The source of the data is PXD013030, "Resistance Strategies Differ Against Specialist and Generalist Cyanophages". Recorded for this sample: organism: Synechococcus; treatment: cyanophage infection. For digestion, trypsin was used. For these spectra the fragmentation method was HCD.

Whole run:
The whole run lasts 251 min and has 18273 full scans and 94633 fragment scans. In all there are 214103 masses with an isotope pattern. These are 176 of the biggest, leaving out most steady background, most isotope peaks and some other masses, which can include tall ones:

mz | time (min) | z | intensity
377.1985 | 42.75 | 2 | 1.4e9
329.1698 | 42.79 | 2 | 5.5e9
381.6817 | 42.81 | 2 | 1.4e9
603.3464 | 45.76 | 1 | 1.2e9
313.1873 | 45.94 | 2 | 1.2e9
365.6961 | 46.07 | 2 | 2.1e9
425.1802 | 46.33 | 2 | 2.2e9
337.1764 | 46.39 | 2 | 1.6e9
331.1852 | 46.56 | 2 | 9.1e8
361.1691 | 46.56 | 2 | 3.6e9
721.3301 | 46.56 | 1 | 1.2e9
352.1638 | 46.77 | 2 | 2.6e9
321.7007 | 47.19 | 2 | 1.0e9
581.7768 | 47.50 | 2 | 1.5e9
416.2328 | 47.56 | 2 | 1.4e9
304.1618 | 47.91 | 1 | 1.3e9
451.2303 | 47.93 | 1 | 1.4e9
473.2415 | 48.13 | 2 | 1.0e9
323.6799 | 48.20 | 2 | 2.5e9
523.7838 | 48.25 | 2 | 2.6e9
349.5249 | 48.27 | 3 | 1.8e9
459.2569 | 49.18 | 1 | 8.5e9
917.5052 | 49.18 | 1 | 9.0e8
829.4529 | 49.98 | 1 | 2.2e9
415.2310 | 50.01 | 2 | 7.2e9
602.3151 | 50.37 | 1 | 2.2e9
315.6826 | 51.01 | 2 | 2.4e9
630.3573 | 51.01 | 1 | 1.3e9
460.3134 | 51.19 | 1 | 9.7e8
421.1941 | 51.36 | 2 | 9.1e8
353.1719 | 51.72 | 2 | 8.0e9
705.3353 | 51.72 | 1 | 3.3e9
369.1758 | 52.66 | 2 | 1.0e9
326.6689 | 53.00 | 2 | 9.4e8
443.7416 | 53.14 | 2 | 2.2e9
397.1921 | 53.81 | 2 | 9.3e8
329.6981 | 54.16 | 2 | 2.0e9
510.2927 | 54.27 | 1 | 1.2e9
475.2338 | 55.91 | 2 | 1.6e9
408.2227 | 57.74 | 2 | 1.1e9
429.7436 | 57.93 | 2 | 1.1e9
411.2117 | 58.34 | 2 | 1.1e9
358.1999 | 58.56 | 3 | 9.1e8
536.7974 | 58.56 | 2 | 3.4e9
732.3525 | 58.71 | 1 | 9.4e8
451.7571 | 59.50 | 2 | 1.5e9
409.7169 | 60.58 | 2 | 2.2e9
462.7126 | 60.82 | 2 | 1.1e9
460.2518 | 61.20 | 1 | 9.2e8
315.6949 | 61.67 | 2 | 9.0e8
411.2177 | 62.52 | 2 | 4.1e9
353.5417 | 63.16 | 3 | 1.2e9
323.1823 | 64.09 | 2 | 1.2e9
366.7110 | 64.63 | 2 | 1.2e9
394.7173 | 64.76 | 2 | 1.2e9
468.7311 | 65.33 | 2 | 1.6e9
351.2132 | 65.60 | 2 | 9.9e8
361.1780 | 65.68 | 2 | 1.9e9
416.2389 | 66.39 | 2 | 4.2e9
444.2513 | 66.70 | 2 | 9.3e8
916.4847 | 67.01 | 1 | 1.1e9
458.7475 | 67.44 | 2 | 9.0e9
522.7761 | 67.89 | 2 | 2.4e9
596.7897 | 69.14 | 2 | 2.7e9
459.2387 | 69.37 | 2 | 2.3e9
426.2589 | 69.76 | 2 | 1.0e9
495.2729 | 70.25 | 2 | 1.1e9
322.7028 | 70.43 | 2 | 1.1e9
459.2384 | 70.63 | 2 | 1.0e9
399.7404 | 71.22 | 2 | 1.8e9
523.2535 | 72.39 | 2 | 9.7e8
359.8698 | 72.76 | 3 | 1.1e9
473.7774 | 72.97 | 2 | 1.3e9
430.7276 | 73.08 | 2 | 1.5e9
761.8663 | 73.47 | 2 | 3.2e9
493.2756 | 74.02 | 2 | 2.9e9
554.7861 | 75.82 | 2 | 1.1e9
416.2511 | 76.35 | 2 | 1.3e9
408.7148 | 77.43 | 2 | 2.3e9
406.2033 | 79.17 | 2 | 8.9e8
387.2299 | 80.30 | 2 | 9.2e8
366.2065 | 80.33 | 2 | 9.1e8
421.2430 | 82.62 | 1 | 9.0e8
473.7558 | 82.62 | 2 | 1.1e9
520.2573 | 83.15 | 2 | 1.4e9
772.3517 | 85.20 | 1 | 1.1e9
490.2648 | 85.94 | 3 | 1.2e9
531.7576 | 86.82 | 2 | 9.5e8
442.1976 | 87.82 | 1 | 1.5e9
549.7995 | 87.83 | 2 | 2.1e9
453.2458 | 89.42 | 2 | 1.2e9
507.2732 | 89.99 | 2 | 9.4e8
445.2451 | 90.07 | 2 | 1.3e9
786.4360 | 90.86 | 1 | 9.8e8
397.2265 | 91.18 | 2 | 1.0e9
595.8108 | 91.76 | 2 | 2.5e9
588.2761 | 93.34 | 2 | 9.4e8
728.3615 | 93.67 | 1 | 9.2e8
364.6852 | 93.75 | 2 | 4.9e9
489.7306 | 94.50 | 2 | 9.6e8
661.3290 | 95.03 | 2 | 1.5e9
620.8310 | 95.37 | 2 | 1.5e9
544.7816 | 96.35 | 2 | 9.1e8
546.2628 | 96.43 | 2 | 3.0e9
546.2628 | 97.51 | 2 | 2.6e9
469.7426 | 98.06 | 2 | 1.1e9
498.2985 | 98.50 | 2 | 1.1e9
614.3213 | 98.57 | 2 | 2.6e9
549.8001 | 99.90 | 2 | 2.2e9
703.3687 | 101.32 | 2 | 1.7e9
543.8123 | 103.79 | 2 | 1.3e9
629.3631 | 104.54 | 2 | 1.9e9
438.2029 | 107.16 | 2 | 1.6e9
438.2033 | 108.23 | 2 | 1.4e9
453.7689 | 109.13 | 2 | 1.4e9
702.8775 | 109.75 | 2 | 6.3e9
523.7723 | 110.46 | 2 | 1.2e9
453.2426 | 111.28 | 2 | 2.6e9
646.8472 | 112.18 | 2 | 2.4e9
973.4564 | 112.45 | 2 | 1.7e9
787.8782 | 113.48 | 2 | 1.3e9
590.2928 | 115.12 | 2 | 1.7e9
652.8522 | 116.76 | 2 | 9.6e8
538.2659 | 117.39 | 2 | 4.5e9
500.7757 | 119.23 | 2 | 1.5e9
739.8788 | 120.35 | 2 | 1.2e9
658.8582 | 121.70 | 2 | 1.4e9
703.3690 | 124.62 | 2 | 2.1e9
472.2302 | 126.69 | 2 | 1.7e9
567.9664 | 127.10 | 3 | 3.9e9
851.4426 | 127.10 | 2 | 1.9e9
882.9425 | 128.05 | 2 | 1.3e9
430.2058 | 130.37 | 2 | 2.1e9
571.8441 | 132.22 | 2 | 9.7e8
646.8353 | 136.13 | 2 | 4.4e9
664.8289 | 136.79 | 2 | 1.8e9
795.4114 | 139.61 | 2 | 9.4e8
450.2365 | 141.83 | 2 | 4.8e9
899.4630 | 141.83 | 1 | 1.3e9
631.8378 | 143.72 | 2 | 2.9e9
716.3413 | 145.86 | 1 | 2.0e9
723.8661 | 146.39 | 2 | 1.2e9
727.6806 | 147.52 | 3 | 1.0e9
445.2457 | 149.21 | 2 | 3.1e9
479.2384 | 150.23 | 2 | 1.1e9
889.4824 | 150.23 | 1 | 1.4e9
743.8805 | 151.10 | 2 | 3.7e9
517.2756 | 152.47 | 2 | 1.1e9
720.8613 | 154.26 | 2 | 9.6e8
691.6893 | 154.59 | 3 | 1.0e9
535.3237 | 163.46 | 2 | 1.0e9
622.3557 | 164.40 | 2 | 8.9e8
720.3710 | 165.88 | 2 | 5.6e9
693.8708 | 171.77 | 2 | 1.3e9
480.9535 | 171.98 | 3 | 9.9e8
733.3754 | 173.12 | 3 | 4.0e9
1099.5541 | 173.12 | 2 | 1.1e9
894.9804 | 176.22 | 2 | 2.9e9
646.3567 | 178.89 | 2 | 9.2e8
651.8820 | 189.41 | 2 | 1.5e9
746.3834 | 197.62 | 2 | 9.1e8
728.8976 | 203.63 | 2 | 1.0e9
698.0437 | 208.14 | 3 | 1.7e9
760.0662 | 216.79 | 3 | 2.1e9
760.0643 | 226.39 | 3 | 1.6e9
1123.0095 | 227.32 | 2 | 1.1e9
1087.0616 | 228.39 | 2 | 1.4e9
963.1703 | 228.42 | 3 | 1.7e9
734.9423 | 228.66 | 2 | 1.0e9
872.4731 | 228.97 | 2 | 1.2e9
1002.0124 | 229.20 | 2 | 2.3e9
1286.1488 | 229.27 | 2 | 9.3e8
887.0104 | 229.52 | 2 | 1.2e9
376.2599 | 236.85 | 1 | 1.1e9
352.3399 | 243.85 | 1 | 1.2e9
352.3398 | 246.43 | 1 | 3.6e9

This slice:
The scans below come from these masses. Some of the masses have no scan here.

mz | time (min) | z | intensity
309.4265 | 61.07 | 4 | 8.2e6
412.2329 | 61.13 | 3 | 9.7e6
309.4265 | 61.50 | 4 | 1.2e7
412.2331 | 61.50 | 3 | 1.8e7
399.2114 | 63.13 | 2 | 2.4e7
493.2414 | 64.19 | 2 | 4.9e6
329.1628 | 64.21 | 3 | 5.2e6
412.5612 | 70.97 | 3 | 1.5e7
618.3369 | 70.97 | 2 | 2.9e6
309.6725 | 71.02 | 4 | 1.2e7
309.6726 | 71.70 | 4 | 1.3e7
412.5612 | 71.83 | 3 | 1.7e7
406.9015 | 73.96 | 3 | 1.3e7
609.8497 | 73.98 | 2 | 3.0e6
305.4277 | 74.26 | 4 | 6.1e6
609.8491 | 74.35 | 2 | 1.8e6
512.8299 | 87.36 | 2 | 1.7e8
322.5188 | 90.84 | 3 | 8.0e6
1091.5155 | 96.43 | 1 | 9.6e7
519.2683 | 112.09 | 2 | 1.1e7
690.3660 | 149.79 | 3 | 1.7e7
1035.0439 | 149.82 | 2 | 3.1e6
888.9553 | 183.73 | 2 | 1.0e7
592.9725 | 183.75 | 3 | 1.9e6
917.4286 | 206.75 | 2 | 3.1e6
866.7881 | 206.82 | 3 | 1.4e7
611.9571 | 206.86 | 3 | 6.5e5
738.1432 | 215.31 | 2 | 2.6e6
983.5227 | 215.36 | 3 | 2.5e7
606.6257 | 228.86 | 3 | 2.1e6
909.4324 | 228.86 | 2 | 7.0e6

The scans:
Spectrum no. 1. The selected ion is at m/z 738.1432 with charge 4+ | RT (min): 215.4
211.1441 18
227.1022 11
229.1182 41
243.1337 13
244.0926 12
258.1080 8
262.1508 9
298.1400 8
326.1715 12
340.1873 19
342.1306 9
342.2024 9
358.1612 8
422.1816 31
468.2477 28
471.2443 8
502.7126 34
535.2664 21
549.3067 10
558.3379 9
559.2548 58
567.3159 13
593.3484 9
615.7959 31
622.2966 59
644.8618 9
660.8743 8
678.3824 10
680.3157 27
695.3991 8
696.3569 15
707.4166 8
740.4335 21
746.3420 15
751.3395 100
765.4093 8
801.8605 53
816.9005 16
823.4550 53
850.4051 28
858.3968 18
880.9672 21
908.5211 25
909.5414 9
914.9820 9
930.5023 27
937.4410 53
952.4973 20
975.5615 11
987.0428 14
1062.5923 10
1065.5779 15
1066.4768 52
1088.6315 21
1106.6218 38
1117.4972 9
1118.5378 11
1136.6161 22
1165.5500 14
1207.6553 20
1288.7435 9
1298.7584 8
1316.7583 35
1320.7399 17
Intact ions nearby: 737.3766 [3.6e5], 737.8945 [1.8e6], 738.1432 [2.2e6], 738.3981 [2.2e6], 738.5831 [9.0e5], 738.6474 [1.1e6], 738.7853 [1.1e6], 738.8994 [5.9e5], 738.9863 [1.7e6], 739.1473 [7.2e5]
Peaks accounted for:
229.1182  b(2)
262.1508  y(2)
340.1873  int(PIE)
342.2024  b(3)
422.1816  y(3)
468.2477  int(PIEQ)
471.2443  b(4)
535.2664  y(4)
567.3159  int(PIEQV)
622.2966  y(5)
678.3824  int(PLPIEQ)
696.3569  int(PIEQVE)
740.4335  b(6)
751.3395  y(6)
816.9005  y(14)²⁺
850.4051  y(7)
908.5211  b(8)
937.4410  y(8)
1066.4768  y(9)
1165.5500  y(10)
Peptide call: DLLELRPAPVPLPIEQVESVESIC[Carbamidomethyl]SR via the M+3 peak
Assignment confidence: likely
Competing matches: DLLELRPAPVPLPIEQ[Deamidated]VESVESIC[Carbamidomethyl]SR via the M+2 peak - unlikely
Either deamidation, or the instrument picked a heavier isotope.

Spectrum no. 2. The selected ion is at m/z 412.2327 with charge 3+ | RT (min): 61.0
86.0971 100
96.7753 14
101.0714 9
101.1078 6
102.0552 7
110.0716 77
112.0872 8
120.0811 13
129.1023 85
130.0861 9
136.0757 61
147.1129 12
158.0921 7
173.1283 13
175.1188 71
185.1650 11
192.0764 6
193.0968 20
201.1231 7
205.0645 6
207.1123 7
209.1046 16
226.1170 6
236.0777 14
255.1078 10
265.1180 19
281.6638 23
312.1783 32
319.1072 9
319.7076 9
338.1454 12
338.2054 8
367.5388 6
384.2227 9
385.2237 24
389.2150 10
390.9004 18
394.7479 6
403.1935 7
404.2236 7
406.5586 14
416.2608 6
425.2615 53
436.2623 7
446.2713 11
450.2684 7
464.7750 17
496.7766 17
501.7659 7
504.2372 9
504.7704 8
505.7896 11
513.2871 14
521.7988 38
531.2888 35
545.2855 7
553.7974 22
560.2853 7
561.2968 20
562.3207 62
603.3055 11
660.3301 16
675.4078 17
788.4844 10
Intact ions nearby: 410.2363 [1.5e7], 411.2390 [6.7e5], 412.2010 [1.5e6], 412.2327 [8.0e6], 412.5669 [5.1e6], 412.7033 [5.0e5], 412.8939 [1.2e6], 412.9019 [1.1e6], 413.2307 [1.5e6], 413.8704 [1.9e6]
Peaks accounted for:
86.0971  L/I immonium
101.1078  a(1)
110.0716  H immonium
112.0872  R-NH3 immonium
158.0921  y(1)-NH3
175.1188  y(1)
205.0645  int(GM[Oxidation])
226.1170  b(2)-NH3
281.6638  y(4)²⁺
312.1783  y(2)
319.1072  int(NGM[Oxidation])
338.2054  y(5)²⁺
390.9004  p-CH4SO³⁺
394.7479  y(6)²⁺
406.5586  p-NH3³⁺
425.2615  y(3)
464.7750  y(8)-CH4SO²⁺
496.7766  y(8)²⁺
521.7988  y(9)-CH4SO²⁺
553.7974  y(9)²⁺
560.2853  b(5)
562.3207  y(4)
675.4078  y(5)
788.4844  y(6)
Peptide call: KNGM[Oxidation]LLHIHR
Assignment confidence: confident

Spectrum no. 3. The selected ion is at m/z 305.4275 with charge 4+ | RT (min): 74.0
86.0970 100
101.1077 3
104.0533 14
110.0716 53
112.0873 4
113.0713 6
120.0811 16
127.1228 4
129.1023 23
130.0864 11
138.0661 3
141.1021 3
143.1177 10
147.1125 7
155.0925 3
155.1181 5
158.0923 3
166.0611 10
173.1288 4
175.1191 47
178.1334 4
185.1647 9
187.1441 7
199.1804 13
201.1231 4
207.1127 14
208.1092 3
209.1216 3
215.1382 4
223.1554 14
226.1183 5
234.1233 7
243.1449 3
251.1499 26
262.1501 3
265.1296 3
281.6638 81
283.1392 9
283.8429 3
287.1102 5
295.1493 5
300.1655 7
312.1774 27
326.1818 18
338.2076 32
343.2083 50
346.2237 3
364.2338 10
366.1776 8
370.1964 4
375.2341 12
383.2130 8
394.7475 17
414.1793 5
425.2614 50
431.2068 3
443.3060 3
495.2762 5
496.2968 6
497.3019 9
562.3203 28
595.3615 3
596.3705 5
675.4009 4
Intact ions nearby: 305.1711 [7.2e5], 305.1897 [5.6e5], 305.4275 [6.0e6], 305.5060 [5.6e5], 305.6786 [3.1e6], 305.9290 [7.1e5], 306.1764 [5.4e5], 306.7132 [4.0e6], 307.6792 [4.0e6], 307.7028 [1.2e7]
Against scan 2, the neutral mass is about 16.00 Da lighter. Shared peaks include that scan's y(1), y(2), y(3), y(4), y(4)²⁺, y(5), y(5)²⁺ and y(6)²⁺.
Peaks accounted for:
86.0970  L/I immonium
101.1077  a(1)
104.0533  M immonium
110.0716  H immonium
112.0873  R-NH3 immonium
113.0713  b(2)-H2O²⁺
158.0923  y(1)-NH3
175.1191  y(1)
223.1554  int(LH-CO)
226.1183  b(2)-NH3
243.1449  b(2)
251.1499  int(LH)
281.6638  y(4)²⁺
283.1392  b(3)-NH3
295.1493  y(2)-NH3
300.1655  b(3)
312.1774  y(2)
338.2076  y(5)²⁺
364.2338  int(LLH)
394.7475  y(6)²⁺
414.1793  b(4)-NH3
425.2614  y(3)
431.2068  b(4)
495.2762  int(MLLH)
562.3203  y(4)
675.4009  y(5)
Peptide call: KNGMLLHIHR
Assignment confidence: confident

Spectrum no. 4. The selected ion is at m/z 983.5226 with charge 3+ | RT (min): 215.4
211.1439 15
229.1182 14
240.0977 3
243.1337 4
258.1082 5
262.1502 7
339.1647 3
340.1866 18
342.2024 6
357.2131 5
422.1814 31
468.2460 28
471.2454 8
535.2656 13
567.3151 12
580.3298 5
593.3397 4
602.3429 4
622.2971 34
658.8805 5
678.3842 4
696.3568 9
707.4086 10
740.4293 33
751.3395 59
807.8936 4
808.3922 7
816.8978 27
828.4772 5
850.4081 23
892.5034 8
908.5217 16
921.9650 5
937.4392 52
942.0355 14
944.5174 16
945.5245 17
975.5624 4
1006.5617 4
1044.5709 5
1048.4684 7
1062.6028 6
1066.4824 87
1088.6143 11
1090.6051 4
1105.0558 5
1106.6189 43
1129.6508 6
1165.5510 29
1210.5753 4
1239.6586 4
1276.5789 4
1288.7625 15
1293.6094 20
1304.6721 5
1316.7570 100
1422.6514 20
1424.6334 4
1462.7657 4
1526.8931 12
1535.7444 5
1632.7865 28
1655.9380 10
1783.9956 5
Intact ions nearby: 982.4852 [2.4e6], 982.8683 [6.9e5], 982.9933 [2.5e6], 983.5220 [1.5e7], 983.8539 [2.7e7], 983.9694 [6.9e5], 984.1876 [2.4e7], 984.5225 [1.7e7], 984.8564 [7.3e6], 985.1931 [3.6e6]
Peaks accounted for:
211.1439  int(PL)
229.1182  b(2)
240.0977  int(EQ-H2O)
243.1337  int(LE)
258.1082  int(EQ)
262.1502  y(2)
340.1866  int(PIE)
342.2024  b(3)
422.1814  y(3)
468.2460  int(PIEQ)
471.2454  b(4)
535.2656  y(4)
567.3151  int(PIEQV)
622.2971  y(5)
678.3842  int(PLPIEQ)
696.3568  int(PIEQVE)
740.4293  b(6)
751.3395  y(6)
807.8936  y(14)-H2O²⁺
808.3922  y(14)-NH3²⁺
816.8978  y(14)²⁺
850.4081  y(7)
908.5217  b(8)
921.9650  y(16)²⁺
937.4392  y(8)
944.5174  y(25)³⁺
1048.4684  y(9)-H2O
1066.4824  y(9)
1165.5510  y(10)
1276.5789  y(11)-NH3
1293.6094  y(11)
1422.6514  y(12)
1535.7444  y(13)
1632.7865  y(14)
Peptide call: DLLELRPAPVPLPIEQVESVESIC[Carbamidomethyl]SR via the M+2 peak
Assignment confidence: probable

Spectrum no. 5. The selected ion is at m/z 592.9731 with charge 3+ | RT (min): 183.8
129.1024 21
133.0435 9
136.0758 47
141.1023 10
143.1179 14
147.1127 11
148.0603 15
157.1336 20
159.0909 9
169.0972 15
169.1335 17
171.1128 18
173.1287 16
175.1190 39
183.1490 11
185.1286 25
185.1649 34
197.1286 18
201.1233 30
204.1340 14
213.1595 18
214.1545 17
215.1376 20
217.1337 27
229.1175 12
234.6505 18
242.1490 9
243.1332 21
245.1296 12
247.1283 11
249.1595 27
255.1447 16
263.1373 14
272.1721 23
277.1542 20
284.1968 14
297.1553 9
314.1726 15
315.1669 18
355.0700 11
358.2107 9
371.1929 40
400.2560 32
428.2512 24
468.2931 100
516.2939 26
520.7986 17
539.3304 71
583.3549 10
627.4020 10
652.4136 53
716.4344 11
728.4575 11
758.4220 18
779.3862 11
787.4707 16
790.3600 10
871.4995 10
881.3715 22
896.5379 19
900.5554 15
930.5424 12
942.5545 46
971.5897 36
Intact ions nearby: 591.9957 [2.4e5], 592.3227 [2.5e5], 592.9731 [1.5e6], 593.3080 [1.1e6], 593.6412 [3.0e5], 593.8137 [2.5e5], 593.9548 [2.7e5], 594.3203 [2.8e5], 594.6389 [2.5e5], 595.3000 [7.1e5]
Peaks accounted for:
133.0435  C(cam) immonium
136.0758  Y immonium
175.1190  y(1)
234.6505  y(4)²⁺
249.1595  a(2)
255.1447  y(2)-NH3
272.1721  y(2)
277.1542  b(2)
358.2107  b(3)-H2O
468.2931  y(4)
539.3304  y(5)
652.4136  y(6)
881.3715  b(7)
896.5379  y(8)
Peptide call: YLVETDC[Carbamidomethyl]PFLAPVPR
Assignment confidence: confident

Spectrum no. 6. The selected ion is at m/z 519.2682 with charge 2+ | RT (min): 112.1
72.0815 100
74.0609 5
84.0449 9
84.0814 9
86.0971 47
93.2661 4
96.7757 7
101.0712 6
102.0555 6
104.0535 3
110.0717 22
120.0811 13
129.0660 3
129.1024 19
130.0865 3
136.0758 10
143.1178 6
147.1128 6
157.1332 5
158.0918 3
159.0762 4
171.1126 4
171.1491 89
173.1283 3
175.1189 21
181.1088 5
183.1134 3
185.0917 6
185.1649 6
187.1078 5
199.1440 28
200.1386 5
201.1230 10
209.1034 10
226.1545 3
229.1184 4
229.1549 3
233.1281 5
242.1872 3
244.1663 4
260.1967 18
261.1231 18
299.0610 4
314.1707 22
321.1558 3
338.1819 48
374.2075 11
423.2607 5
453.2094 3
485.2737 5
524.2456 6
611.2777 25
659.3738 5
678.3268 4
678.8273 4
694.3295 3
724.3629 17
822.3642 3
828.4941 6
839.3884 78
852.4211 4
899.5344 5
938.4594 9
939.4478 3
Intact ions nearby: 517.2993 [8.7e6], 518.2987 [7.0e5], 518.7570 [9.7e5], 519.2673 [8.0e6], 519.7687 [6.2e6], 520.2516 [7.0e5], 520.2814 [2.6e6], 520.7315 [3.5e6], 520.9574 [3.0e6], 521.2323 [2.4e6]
Peaks accounted for:
72.0815  V immonium
86.0971  L/I immonium
136.0758  Y immonium
158.0918  y(1)-NH3
159.0762  int(SA)
171.1491  a(2)
173.1283  int(LS-CO)
175.1189  y(1)
183.1134  int(LS-H2O)
199.1440  b(2)
201.1230  int(LS)
229.1184  int(DL)
314.1707  b(3)
321.1558  y(2)-NH3
338.1819  y(2)
453.2094  y(3)
524.2456  y(4)
611.2777  y(5)
724.3629  y(6)
822.3642  y(7)-NH3
839.3884  y(7)
938.4594  y(8)
Peptide call: VVDLSADYR
Assignment confidence: confident

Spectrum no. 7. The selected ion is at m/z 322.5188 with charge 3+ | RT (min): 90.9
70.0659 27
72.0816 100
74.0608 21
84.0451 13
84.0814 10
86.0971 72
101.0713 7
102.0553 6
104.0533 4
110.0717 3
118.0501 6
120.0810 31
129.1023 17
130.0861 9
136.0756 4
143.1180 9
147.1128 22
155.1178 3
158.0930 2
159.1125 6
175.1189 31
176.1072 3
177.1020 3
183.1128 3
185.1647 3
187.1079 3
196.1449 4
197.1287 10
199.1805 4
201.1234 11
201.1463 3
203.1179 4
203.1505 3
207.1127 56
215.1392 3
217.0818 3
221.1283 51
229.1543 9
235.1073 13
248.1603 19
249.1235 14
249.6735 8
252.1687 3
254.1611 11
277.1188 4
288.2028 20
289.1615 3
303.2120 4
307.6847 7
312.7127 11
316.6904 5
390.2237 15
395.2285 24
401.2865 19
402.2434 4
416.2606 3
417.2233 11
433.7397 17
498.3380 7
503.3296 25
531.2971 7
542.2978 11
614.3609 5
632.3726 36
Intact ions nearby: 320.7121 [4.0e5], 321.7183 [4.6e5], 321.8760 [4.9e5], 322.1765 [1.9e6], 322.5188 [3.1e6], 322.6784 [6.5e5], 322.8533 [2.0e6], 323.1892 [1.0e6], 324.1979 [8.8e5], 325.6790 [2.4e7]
Peaks accounted for:
72.0816  V immonium
84.0451  E-H2O immonium
84.0814  K-NH3 immonium
86.0971  L/I immonium
102.0553  E immonium
120.0810  F immonium
158.0930  y(1)-NH3
159.1125  a(2)
175.1189  y(1)
183.1128  int(SI-H2O)
187.1079  b(2)
201.1234  int(SI)
207.1127  int(SF-CO)
217.0818  int(ES)
235.1073  int(SF)
249.1235  int(FE-CO)
252.1687  y(4)²⁺
277.1188  int(FE)
303.2120  y(2)
307.6847  y(5)-H2O²⁺
316.6904  y(5)²⁺
390.2237  y(6)²⁺
433.7397  y(7)²⁺
503.3296  y(4)
614.3609  y(5)-H2O
632.3726  y(5)
Peptide call: VSFESIKR
Assignment confidence: confident

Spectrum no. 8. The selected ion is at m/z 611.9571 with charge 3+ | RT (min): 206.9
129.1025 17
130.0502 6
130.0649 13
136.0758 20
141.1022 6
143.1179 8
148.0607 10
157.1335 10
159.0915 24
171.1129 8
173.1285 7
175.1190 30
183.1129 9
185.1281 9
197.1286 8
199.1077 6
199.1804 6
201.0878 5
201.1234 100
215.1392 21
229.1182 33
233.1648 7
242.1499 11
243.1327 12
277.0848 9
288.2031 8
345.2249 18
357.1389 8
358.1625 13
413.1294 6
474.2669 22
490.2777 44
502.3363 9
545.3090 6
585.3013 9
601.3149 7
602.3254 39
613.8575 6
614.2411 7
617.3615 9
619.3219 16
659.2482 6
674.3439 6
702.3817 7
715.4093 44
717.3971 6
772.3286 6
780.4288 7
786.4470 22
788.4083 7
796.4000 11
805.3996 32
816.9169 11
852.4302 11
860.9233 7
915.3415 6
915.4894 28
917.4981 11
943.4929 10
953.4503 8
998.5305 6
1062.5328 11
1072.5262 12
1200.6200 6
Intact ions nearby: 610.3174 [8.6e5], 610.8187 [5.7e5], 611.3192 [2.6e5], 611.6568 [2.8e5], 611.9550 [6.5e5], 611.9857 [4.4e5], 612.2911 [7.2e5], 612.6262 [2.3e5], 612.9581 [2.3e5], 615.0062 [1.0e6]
Peaks accounted for:
143.1179  int(GL-CO)
157.1335  int(AL-CO)
171.1129  int(GL)
175.1190  y(1)
185.1281  int(AL)
201.0878  int(EA)
201.1234  a(2)
229.1182  b(2)
242.1499  int(LQ)
277.0848  int(M[Oxidation]E)
288.2031  y(2)
345.2249  y(3)
358.1625  b(3)
474.2669  y(4)
585.3013  y(5)-NH3
602.3254  y(5)
659.2482  b(6)
715.4093  y(6)
772.3286  b(7)
786.4470  y(7)
915.4894  y(8)
998.5305  y(9)-CH4SO
1062.5328  y(9)
Peptide call: DLEADDLM[Oxidation]EALQEGLR
Assignment confidence: confident
Likely interfering peptide: LEDYLKEYYDTILR (3+, m/z 611.99): b(2) 243.1327, y(4) 502.3363, y(5) 617.3615, y(6) 780.4288, y(7) 943.4929, y(8) 1072.5262, y(9) 1200.6200

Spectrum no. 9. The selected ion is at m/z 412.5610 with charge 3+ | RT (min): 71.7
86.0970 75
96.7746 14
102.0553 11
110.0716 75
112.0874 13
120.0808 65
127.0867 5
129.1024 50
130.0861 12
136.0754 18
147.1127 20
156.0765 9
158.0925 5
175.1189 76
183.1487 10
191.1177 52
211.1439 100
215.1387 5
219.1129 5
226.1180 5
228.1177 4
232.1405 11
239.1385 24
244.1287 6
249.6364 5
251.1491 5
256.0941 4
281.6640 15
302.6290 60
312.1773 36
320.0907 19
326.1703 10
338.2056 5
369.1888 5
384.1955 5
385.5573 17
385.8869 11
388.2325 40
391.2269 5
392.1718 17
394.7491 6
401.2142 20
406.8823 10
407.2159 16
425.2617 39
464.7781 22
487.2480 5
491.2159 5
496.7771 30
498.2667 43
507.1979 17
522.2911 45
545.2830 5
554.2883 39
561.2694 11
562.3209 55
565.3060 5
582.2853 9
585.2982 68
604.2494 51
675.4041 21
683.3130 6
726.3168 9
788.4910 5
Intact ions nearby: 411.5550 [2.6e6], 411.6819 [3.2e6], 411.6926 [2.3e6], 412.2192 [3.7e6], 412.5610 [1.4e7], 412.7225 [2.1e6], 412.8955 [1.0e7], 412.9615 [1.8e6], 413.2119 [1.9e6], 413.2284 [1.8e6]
Relative to scan 2, this peptide measures about 0.98 Da heavier. Recurring here: scan 2's y(3), y(4), y(4)²⁺, y(5), y(5)²⁺, y(6), y(6)²⁺ and y(8)²⁺. Shifted by that mass, divided by the ion's charge: scan 2's b(5) to 561.2694, y(9)²⁺ to 554.2883.
Peaks accounted for:
86.0970  L/I immonium
110.0716  H immonium
112.0874  R-NH3 immonium
158.0925  y(1)-NH3
175.1189  y(1)
226.1180  b(2)-H2O
244.1287  b(2)
281.6640  y(4)²⁺
312.1773  y(2)
320.0907  int(N[Deamidated]GM[Oxidation])
338.2056  y(5)²⁺
391.2269  p-CH4SO³⁺
394.7491  y(6)²⁺
406.8823  p-NH3³⁺
425.2617  y(3)
464.7781  y(8)-CH4SO²⁺
496.7771  y(8)²⁺
522.2911  y(9)-CH4SO²⁺
554.2883  y(9)²⁺
561.2694  b(5)
562.3209  y(4)
675.4041  y(5)
788.4910  y(6)
Peptide call: KN[Deamidated]GM[Oxidation]LLHIHR
Assignment confidence: confident

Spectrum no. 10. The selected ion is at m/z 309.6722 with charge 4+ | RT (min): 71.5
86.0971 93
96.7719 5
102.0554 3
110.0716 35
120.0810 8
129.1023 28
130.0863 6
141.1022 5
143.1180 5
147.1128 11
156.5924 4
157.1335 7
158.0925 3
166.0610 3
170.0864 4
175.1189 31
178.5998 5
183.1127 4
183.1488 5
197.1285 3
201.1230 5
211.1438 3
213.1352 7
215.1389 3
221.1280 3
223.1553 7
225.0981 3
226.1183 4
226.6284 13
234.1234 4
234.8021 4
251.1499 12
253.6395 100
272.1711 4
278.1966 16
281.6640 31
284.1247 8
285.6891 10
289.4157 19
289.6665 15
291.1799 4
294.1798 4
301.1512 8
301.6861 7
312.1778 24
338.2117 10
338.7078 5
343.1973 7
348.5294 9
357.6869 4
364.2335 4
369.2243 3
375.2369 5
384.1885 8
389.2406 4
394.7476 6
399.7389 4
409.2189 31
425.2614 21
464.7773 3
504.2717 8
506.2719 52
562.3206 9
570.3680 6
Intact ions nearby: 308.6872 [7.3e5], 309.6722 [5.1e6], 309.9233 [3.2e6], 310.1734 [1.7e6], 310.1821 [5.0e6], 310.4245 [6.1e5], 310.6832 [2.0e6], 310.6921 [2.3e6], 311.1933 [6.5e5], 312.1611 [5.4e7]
The same neutral mass as scan 9, at another charge and at about the same time. Recurring here: scan 9's y(1), y(2), y(3), y(4), y(4)²⁺ and y(6)²⁺.
Peaks accounted for:
86.0971  L/I immonium
110.0716  H immonium
156.5924  y(2)²⁺
158.0925  y(1)-NH3
175.1189  y(1)
213.1352  y(3)²⁺
226.1183  b(2)-H2O
281.6640  y(4)²⁺
284.1247  b(3)-NH3
301.1512  b(3)
312.1778  y(2)
364.2335  int(LLH)
384.1885  b(4)-CH4SO
394.7476  y(6)²⁺
425.2614  y(3)
562.3206  y(4)
Peptide call: KN[Deamidated]GM[Oxidation]LLHIHR
Assignment confidence: probable

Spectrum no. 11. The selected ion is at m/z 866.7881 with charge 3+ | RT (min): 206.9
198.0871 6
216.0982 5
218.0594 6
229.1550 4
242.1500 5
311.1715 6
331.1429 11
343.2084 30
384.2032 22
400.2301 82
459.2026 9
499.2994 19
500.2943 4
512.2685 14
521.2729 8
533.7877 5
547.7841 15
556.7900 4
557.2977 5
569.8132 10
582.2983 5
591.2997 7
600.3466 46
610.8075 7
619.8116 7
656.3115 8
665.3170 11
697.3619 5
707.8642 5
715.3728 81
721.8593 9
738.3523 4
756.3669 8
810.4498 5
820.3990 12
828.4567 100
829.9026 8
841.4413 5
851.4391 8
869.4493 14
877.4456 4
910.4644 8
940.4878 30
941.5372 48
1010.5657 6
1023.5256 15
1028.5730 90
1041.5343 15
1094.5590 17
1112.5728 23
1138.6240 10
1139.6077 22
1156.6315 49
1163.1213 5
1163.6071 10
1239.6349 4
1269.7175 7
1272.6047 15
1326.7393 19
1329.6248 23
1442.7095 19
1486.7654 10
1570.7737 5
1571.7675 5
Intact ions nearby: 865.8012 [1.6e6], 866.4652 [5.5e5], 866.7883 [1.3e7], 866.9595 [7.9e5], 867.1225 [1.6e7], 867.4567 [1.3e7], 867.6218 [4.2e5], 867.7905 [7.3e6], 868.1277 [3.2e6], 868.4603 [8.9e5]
Peaks accounted for:
218.0594  int(C[Carbamidomethyl]G)
242.1500  int(LQ)
331.1429  int(C[Carbamidomethyl]GL)
343.2084  y(3)
384.2032  b(3)
400.2301  y(4)
459.2026  int(C[Carbamidomethyl]GLQ)
512.2685  b(10)-H2O²⁺
521.2729  b(10)²⁺
547.7841  b(11)-H2O²⁺
556.7900  b(11)²⁺
569.8132  y(11)-H2O²⁺
582.2983  b(5)
656.3115  b(13)-H2O²⁺
665.3170  b(13)²⁺
721.8593  b(14)²⁺
738.3523  b(7)-H2O
756.3669  b(7)
851.4391  b(8)-H2O
869.4493  b(8)
940.4878  b(9)
1010.5657  y(10)-H2O
1023.5256  b(10)-H2O
1028.5730  y(10)
1041.5343  b(10)
1094.5590  b(11)-H2O
1112.5728  b(11)
1138.6240  y(11)-H2O
1139.6077  y(11)-NH3
1156.6315  y(11)
1269.7175  y(12)
1272.6047  b(12)
1326.7393  y(13)
1329.6248  b(13)
1442.7095  b(14)
1486.7654  y(14)
1570.7737  b(15)
1571.7675  b(15) isotope
Peptide call: VFHPTSSLATAC[Carbamidomethyl]GLQTLIDVSGPAR
Assignment confidence: probable

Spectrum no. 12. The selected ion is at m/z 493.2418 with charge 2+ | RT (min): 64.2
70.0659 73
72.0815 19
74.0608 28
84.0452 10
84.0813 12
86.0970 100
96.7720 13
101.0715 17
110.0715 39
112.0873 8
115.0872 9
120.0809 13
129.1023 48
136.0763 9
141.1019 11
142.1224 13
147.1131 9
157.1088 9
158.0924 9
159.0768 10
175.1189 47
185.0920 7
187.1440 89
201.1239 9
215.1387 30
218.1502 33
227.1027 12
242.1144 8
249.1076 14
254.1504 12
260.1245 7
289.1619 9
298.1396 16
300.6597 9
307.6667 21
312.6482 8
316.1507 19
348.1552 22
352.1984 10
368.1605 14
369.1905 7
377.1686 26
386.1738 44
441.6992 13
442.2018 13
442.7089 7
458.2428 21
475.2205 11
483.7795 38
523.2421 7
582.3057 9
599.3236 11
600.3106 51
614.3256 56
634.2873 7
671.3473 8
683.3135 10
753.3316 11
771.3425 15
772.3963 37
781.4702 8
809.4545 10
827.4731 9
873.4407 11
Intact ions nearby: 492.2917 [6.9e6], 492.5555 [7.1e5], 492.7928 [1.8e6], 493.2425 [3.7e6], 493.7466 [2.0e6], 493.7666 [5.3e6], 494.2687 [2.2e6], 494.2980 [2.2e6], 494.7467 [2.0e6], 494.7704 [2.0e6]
Peaks accounted for:
74.0608  a(1)
84.0452  E-H2O immonium
86.0970  L/I immonium
110.0715  H immonium
120.0809  F immonium
187.1440  a(2)
215.1387  b(2)
249.1076  y(2)
300.6597  b(5)²⁺
352.1984  b(3)
368.1605  y(3)-H2O
369.1905  b(6)²⁺
377.1686  y(6)-H2O²⁺
442.7089  y(7)²⁺
523.2421  int(HTFH)
582.3057  b(5)-H2O
600.3106  b(5)
634.2873  y(5)
753.3316  y(6)-H2O
771.3425  y(6)
Peptide call: TIHTFHTE
Assignment confidence: probable

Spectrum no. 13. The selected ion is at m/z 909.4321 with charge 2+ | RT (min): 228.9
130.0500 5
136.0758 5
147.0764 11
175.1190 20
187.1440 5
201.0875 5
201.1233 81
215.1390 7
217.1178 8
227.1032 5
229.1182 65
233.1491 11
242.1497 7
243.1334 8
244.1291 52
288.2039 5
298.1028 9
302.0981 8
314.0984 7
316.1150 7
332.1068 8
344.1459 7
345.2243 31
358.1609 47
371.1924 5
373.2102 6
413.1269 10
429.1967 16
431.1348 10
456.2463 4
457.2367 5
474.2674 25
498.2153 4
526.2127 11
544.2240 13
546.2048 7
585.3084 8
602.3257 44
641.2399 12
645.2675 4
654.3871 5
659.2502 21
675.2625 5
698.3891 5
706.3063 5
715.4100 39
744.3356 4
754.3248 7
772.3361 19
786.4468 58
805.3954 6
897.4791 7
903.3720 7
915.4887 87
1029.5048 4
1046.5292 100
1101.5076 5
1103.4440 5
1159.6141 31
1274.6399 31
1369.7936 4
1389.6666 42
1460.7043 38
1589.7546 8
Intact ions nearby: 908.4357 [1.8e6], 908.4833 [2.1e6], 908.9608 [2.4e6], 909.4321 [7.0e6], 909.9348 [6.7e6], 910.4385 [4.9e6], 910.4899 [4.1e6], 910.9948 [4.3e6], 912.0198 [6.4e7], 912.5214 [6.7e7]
Compared with scan 8, the neutral mass is about 16.00 Da lighter. The peaks in common include scan 8's y(1), y(2), y(3), y(4), y(5), y(6), y(7) and y(8). Moved by the same mass: that scan's y(9) to 1046.5292.
Peaks accounted for:
175.1190  y(1)
201.0875  int(EA)
201.1233  a(2)
215.1390  int(LE-CO)
229.1182  b(2)
242.1497  int(LQ)
243.1334  int(LE)
288.2039  y(2)
298.1028  int(EAD-H2O)
302.0981  int(ADD)
316.1150  int(EAD)
344.1459  int(DDL)
345.2243  y(3)
358.1609  b(3)
371.1924  int(LQE)
429.1967  b(4)
457.2367  y(4)-NH3
474.2674  y(4)
526.2127  b(5)-H2O
544.2240  b(5)
602.3257  y(5)
641.2399  b(6)-H2O
659.2502  b(6)
698.3891  y(6)-NH3
715.4100  y(6)
744.3356  a(7)
754.3248  b(7)-H2O
772.3361  b(7)
786.4468  y(7)
897.4791  y(8)-H2O
903.3720  b(8)
915.4887  y(8)
1029.5048  y(9)-NH3
1046.5292  y(9)
1159.6141  y(10)
1274.6399  y(11)
1389.6666  y(12)
1460.7043  y(13)
1589.7546  y(14)
Peptide call: DLEADDLMEALQEGLR
Assignment confidence: confident

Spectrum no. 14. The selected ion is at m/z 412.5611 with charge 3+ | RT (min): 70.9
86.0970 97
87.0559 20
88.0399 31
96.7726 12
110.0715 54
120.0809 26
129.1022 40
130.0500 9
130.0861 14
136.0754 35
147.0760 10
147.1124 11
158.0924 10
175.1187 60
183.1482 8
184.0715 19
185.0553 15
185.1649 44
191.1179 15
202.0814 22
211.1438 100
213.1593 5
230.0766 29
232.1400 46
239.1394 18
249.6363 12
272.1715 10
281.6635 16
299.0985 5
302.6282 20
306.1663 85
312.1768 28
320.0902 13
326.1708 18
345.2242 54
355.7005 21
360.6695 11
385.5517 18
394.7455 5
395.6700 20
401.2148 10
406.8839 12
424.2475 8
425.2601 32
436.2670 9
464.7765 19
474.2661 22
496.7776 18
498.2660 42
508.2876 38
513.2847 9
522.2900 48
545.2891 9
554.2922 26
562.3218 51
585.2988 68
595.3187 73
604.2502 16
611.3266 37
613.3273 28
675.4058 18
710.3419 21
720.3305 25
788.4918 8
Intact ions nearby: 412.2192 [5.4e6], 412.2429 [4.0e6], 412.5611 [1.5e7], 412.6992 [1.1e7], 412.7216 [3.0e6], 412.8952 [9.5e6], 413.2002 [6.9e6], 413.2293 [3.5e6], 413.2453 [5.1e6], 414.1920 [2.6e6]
The same precursor as scan 9. Shared peaks include that scan's y(3), y(4), y(4)²⁺, y(5), y(6), y(6)²⁺, y(8)²⁺ and y(9)²⁺.
Peaks accounted for:
86.0970  L/I immonium
110.0715  H immonium
158.0924  y(1)-NH3
175.1187  y(1)
281.6635  y(4)²⁺
312.1768  y(2)
320.0902  int(N[Deamidated]GM[Oxidation])
394.7455  y(6)²⁺
406.8839  p-NH3³⁺
425.2601  y(3)
464.7765  y(8)-CH4SO²⁺
496.7776  y(8)²⁺
522.2900  y(9)-CH4SO²⁺
545.2891  y(4)-NH3
554.2922  y(9)²⁺
562.3218  y(4)
675.4058  y(5)
788.4918  y(6)
Peptide call: KN[Deamidated]GM[Oxidation]LLHIHR
Assignment confidence: confident

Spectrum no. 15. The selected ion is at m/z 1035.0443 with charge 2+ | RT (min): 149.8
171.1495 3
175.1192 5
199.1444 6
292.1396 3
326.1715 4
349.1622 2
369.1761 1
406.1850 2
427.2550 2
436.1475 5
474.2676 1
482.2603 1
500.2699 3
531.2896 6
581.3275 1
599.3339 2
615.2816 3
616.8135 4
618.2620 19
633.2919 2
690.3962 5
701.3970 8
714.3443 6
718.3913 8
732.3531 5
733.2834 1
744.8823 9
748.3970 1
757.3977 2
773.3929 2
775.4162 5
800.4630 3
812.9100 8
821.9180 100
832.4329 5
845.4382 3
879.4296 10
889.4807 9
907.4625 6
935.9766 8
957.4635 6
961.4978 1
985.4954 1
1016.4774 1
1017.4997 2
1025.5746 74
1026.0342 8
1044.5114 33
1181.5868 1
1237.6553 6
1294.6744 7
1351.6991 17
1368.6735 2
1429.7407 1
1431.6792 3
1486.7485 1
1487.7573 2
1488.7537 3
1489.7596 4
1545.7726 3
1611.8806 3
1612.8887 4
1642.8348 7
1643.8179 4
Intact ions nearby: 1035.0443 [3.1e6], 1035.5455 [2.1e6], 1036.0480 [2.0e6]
Peaks accounted for:
171.1495  a(2)
199.1444  b(2)
292.1396  int(PGH)
326.1715  int(IDP)
349.1622  int(PGHG)
406.1850  int(PGHGG)
427.2550  b(4)
474.2676  y(4)
531.2896  y(5)
581.3275  b(6)
690.3962  a(7)
701.3970  y(7)
718.3913  b(7)
744.8823  y(16)²⁺
757.3977  b(8)-H2O
773.3929  y(17)²⁺
775.4162  b(8)
800.4630  y(8)
812.9100  y(18)-H2O²⁺
821.9180  y(18)²⁺
832.4329  b(9)
879.4296  y(19)²⁺
935.9766  y(20)²⁺
1025.5746  y(11)
1026.0342  p-H2O²⁺
1044.5114  b(11)
1237.6553  y(13)
1294.6744  y(14)
1351.6991  y(15)
1488.7537  y(16)
1489.7596  y(16) isotope
1545.7726  y(17)
1642.8348  y(18)
Peptide call: VVIDPGHGGPDPGAVGIGGLRE
Assignment confidence: confident

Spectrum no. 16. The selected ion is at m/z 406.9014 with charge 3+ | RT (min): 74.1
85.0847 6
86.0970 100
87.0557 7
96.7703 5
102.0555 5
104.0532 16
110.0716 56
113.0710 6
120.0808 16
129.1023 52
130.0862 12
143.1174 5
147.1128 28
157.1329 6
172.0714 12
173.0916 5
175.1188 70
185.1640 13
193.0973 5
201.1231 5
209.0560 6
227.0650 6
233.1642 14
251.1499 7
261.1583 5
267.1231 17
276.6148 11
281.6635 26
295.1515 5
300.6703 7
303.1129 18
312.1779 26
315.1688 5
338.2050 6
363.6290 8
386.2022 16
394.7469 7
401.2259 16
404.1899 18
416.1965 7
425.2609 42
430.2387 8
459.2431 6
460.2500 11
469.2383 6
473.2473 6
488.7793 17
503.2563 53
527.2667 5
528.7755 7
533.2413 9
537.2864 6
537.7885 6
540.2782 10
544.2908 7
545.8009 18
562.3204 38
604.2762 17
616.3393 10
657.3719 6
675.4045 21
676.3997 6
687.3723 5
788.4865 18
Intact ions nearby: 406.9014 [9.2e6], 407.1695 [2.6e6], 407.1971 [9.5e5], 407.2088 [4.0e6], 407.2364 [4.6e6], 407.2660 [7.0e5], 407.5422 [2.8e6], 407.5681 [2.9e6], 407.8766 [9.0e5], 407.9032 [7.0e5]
The same neutral mass as scan 3, at another charge and at about the same time. Recurring here: scan 3's y(1), y(2), y(3), y(4), y(4)²⁺, y(5), y(5)²⁺ and y(6)²⁺.
Peaks accounted for:
86.0970  L/I immonium
87.0557  N immonium
104.0532  M immonium
110.0716  H immonium
113.0710  b(2)-H2O²⁺
172.0714  int(NG)
175.1188  y(1)
251.1499  int(LH)
281.6635  y(4)²⁺
295.1515  y(2)-NH3
303.1129  int(NGM)
312.1779  y(2)
338.2050  y(5)²⁺
394.7469  y(6)²⁺
401.2259  p-NH3³⁺
416.1965  int(NGML)
425.2609  y(3)
488.7793  y(8)²⁺
527.2667  b(5)-NH3
537.2864  y(9)-NH3²⁺
537.7885  y(9)-NH3²⁺ isotope
544.2908  b(5)
545.8009  y(9)²⁺
562.3204  y(4)
657.3719  b(6)
675.4045  y(5)
788.4865  y(6)
Peptide call: KNGMLLHIHR
Assignment confidence: confident

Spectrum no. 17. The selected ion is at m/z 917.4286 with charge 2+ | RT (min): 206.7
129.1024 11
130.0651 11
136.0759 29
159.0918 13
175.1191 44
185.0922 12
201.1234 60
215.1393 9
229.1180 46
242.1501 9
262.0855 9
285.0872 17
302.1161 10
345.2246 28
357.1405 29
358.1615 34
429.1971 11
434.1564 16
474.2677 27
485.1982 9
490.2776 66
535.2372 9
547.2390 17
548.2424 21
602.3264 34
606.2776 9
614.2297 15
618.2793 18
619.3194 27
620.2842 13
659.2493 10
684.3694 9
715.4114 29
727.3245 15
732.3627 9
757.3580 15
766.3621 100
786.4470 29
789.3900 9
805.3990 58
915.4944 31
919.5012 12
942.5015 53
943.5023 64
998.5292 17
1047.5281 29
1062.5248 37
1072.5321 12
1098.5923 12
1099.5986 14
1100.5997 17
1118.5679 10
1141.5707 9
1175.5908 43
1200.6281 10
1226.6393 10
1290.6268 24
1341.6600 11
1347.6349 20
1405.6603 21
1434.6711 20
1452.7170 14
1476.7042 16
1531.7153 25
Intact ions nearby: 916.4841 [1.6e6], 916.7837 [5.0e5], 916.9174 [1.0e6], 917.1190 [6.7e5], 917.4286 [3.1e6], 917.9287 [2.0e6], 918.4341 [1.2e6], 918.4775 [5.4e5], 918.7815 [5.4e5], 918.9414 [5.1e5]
The same neutral mass as scan 8, at another charge and at about the same time. Shared peaks include that scan's y(1), y(3), y(4), y(5), y(6), y(7), y(8) and y(9).
Peaks accounted for:
175.1191  y(1)
201.1234  a(2)
229.1180  b(2)
345.2246  y(3)
358.1615  b(3)
429.1971  b(4)
474.2677  y(4)
602.3264  y(5)
659.2493  b(6)
715.4114  y(6)
786.4470  y(7)
915.4944  y(8)
998.5292  y(9)-CH4SO
1062.5248  y(9)
1226.6393  y(11)-CH4SO
1290.6268  y(11)
1341.6600  y(12)-CH4SO
1405.6603  y(12)
1476.7042  y(13)
Peptide call: DLEADDLM[Oxidation]EALQEGLR
Assignment confidence: confident

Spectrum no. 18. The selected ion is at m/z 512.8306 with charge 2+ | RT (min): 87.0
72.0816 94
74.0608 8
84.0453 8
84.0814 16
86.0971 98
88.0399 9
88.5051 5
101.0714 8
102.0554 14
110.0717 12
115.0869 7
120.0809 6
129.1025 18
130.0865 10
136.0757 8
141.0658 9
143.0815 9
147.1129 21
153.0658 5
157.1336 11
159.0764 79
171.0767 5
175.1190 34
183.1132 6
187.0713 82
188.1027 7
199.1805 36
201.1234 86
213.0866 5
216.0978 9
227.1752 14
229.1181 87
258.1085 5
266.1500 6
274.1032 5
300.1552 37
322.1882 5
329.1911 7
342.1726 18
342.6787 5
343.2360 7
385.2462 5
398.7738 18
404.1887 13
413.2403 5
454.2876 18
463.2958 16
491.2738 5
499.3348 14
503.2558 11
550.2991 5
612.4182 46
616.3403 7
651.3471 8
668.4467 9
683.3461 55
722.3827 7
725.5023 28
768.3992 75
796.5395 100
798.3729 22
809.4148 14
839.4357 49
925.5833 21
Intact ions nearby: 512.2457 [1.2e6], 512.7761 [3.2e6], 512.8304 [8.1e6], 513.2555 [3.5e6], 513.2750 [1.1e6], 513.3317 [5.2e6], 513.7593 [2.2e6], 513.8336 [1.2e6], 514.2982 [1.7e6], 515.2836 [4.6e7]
Peaks accounted for:
72.0816  V immonium
84.0453  E-H2O immonium
84.0814  K-NH3 immonium
86.0971  L/I immonium
102.0554  E immonium
159.0764  a(1)
175.1190  y(1)
187.0713  b(1)
300.1552  b(2)
385.2462  a(3)
413.2403  b(3)
612.4182  y(5)
725.5023  y(6)
Peptide call: [Carbamidomethyl]-EILKIVPR
Assignment confidence: unlikely
Competing matches: GELIVRPLK - unlikely
The evidence is split between these peptides.

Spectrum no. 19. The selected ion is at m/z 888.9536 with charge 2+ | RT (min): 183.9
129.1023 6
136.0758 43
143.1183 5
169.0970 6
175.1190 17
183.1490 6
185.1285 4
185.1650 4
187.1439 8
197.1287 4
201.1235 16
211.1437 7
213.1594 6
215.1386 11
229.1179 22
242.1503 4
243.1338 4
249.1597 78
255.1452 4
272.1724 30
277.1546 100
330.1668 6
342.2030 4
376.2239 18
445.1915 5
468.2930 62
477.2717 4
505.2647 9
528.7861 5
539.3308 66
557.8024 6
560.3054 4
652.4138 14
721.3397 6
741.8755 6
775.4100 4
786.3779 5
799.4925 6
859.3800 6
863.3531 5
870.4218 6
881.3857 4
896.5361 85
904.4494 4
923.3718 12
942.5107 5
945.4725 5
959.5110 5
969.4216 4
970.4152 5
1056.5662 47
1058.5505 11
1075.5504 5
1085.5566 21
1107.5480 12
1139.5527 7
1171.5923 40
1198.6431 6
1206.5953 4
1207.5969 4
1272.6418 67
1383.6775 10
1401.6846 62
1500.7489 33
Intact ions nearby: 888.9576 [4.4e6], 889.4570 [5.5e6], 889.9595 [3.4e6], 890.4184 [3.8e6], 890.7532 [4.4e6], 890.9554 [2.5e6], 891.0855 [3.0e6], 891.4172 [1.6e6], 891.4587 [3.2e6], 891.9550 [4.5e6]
The same neutral mass as scan 5, at another charge and at about the same time. The peaks in common include scan 5's b(2), y(1), y(2), y(4), y(5), y(6) and y(8).
Peaks accounted for:
136.0758  Y immonium
169.0970  int(AP)
175.1190  y(1)
185.1285  int(LA)
185.1650  int(LV-CO)
197.1287  int(PV)
201.1235  int(VE-CO)
213.1594  int(LV)
229.1179  int(VE)
249.1597  a(2)
255.1452  y(2)-NH3
272.1724  y(2)
277.1546  b(2)
330.1668  int(VET)
342.2030  int(LVE)
376.2239  b(3)
445.1915  int(VETD)
468.2930  y(4)
477.2717  a(4)
505.2647  b(4)
528.7861  y(9)²⁺
539.3308  y(5)
652.4138  y(6)
721.3397  b(6)
741.8755  y(13)-H2O²⁺
863.3531  b(7)-H2O
896.5361  y(8)
1056.5662  y(9)
1171.5923  y(10)
1272.6418  y(11)
1383.6775  y(12)-H2O
1401.6846  y(12)
1500.7489  y(13)
Peptide call: YLVETDC[Carbamidomethyl]PFLAPVPR
Assignment confidence: confident

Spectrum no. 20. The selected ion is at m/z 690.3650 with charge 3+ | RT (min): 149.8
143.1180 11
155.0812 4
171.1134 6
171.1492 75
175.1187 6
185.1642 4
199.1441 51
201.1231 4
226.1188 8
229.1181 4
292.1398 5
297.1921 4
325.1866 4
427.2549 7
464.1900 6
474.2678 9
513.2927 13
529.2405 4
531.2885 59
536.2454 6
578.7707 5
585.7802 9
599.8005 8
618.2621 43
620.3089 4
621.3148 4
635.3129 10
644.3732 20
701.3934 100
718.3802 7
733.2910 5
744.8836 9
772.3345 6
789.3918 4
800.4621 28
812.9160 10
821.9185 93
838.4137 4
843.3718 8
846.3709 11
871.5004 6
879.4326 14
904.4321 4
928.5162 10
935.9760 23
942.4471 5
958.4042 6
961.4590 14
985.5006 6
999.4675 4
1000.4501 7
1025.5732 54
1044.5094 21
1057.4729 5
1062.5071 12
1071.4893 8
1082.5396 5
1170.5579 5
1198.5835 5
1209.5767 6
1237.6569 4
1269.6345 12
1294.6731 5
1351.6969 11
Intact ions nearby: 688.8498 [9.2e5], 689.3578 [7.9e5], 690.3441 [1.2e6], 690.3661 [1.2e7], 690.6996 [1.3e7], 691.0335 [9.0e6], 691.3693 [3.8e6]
The same neutral mass as scan 15, at another charge and at about the same time. Recurring here: that scan's y(11), y(13), y(14), y(15), y(16)²⁺, y(18)²⁺, y(19)²⁺ and y(20)²⁺.
Peaks accounted for:
143.1180  int(AV-CO)
155.0812  int(PG)
171.1134  int(AV)
171.1492  a(2)
199.1441  b(2)
201.1231  int(ID-CO)
226.1188  int(PGA)
229.1181  int(ID)
292.1398  int(PGH)
325.1866  int(PGAV)
427.2549  b(4)
474.2678  y(4)
513.2927  y(11)²⁺
531.2885  y(5)
599.8005  b(13)²⁺
635.3129  b(14)²⁺
644.3732  y(6)
701.3934  y(7)
744.8836  y(16)²⁺
800.4621  y(8)
812.9160  y(18)-H2O²⁺
821.9185  y(18)²⁺
871.5004  y(9)
879.4326  y(19)²⁺
928.5162  y(10)
935.9760  y(20)²⁺
985.5006  y(21)²⁺
1025.5732  y(11)
1044.5094  b(11)
1198.5835  b(13)
1237.6569  y(13)
1294.6731  y(14)
1351.6969  y(15)
Peptide call: VVIDPGHGGPDPGAVGIGGLRE
Assignment confidence: confident

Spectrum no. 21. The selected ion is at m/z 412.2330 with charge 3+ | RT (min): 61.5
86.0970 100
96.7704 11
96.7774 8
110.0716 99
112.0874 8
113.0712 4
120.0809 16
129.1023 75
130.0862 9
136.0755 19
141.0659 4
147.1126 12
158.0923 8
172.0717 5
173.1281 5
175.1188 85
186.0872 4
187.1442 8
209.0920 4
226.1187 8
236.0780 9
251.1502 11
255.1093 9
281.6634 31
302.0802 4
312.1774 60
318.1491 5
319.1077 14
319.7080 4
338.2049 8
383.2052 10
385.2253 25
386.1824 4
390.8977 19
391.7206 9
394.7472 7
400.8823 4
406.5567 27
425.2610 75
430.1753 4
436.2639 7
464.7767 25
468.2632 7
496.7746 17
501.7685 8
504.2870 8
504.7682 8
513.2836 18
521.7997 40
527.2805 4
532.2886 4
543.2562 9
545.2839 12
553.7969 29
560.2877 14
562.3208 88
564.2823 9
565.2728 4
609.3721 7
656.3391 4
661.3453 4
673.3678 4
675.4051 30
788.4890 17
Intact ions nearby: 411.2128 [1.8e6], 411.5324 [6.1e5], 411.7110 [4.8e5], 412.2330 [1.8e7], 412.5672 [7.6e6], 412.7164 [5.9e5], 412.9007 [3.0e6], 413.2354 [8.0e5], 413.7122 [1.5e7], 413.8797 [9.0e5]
Same precursor as scan 2 and at about the same time. Recurring here: that scan's y(4), y(4)²⁺, y(5), y(5)²⁺, y(6), y(6)²⁺, y(8)²⁺ and y(9)²⁺.
Peaks accounted for:
86.0970  L/I immonium
110.0716  H immonium
112.0874  R-NH3 immonium
113.0712  b(2)-H2O²⁺
158.0923  y(1)-NH3
172.0717  int(NG)
175.1188  y(1)
226.1187  b(2)-NH3
251.1502  int(LH)
281.6634  y(4)²⁺
312.1774  y(2)
318.1491  int(GM[Oxidation]L)
319.1077  int(NGM[Oxidation])
338.2049  y(5)²⁺
383.2052  b(4)-CH4SO
390.8977  p-CH4SO³⁺
394.7472  y(6)²⁺
406.5567  p-NH3³⁺
425.2610  y(3)
430.1753  b(4)-NH3
436.2639  y(7)-CH4SO²⁺
464.7767  y(8)-CH4SO²⁺
468.2632  y(7)²⁺
496.7746  y(8)²⁺
521.7997  y(9)-CH4SO²⁺
532.2886  a(5)
543.2562  b(5)-NH3
553.7969  y(9)²⁺
560.2877  b(5)
562.3208  y(4)
609.3721  b(6)-CH4SO
656.3391  b(6)-NH3
673.3678  b(6)
675.4051  y(5)
788.4890  y(6)
Peptide call: KNGM[Oxidation]LLHIHR
Assignment confidence: confident

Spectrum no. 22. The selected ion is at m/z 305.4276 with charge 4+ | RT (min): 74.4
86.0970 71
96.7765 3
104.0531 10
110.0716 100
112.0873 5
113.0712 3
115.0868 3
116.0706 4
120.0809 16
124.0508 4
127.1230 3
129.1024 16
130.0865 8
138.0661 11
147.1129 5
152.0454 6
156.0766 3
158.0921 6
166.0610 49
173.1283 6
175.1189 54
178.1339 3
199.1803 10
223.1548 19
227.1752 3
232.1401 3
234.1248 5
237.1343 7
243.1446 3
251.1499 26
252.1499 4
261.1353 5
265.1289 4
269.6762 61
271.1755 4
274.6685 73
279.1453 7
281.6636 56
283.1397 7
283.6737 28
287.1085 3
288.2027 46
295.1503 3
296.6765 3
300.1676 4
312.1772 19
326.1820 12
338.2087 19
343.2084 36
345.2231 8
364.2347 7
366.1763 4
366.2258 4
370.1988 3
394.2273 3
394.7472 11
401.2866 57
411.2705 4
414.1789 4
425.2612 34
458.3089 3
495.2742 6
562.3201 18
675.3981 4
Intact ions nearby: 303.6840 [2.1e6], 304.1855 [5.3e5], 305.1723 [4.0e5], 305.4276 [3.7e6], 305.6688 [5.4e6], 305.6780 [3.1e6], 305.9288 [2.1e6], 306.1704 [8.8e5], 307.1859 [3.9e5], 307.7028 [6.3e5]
Same precursor as scan 3 and at about the same time. The peaks in common include scan 3's y(1), y(2), y(3), y(4), y(4)²⁺, y(5), y(5)²⁺ and y(6)²⁺.
Peaks accounted for:
86.0970  L/I immonium
104.0531  M immonium
110.0716  H immonium
112.0873  R-NH3 immonium
113.0712  b(2)-H2O²⁺
158.0921  y(1)-NH3
175.1189  y(1)
199.1803  int(LL-CO)
223.1548  int(LH-CO)
227.1752  int(LL)
243.1446  b(2)
251.1499  int(LH)
281.6636  y(4)²⁺
283.1397  b(3)-NH3
295.1503  y(2)-NH3
300.1676  b(3)
312.1772  y(2)
338.2087  y(5)²⁺
364.2347  int(LLH)
394.7472  y(6)²⁺
414.1789  b(4)-NH3
425.2612  y(3)
495.2742  int(MLLH)
562.3201  y(4)
675.3981  y(5)
Peptide call: KNGMLLHIHR
Assignment confidence: confident

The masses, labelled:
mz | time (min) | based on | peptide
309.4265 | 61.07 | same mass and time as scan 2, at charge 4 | KNGM[Oxidation]LLHIHR
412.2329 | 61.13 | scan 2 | KNGM[Oxidation]LLHIHR
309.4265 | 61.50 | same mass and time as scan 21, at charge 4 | KNGM[Oxidation]LLHIHR
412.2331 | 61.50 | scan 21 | KNGM[Oxidation]LLHIHR
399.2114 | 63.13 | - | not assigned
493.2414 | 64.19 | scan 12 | TIHTFHTE
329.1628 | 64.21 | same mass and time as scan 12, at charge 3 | TIHTFHTE
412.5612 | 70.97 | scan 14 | KN[Deamidated]GM[Oxidation]LLHIHR
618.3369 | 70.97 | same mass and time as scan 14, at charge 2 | KN[Deamidated]GM[Oxidation]LLHIHR
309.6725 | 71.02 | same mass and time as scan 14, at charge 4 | KN[Deamidated]GM[Oxidation]LLHIHR
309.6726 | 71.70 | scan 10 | KN[Deamidated]GM[Oxidation]LLHIHR
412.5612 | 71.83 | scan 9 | KN[Deamidated]GM[Oxidation]LLHIHR
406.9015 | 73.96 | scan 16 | KNGMLLHIHR
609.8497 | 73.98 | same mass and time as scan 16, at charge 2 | KNGMLLHIHR
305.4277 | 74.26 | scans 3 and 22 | KNGMLLHIHR
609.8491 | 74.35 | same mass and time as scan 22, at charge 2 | KNGMLLHIHR
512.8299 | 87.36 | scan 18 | [Carbamidomethyl]-EILKIVPR (only a guess)
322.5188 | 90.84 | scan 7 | VSFESIKR
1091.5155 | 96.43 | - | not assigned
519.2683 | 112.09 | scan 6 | VVDLSADYR
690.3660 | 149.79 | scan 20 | VVIDPGHGGPDPGAVGIGGLRE
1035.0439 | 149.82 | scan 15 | VVIDPGHGGPDPGAVGIGGLRE
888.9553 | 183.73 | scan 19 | YLVETDC[Carbamidomethyl]PFLAPVPR
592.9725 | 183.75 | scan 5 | YLVETDC[Carbamidomethyl]PFLAPVPR
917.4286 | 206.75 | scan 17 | DLEADDLM[Oxidation]EALQEGLR
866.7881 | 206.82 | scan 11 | VFHPTSSLATAC[Carbamidomethyl]GLQTLIDVSGPAR
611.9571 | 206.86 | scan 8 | DLEADDLM[Oxidation]EALQEGLR
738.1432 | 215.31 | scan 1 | DLLELRPAPVPLPIEQVESVESIC[Carbamidomethyl]SR via the M+3 peak (uncertain)
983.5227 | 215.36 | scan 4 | DLLELRPAPVPLPIEQVESVESIC[Carbamidomethyl]SR via the M+2 peak
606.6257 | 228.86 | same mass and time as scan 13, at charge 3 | DLEADDLMEALQEGLR
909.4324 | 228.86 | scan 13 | DLEADDLMEALQEGLR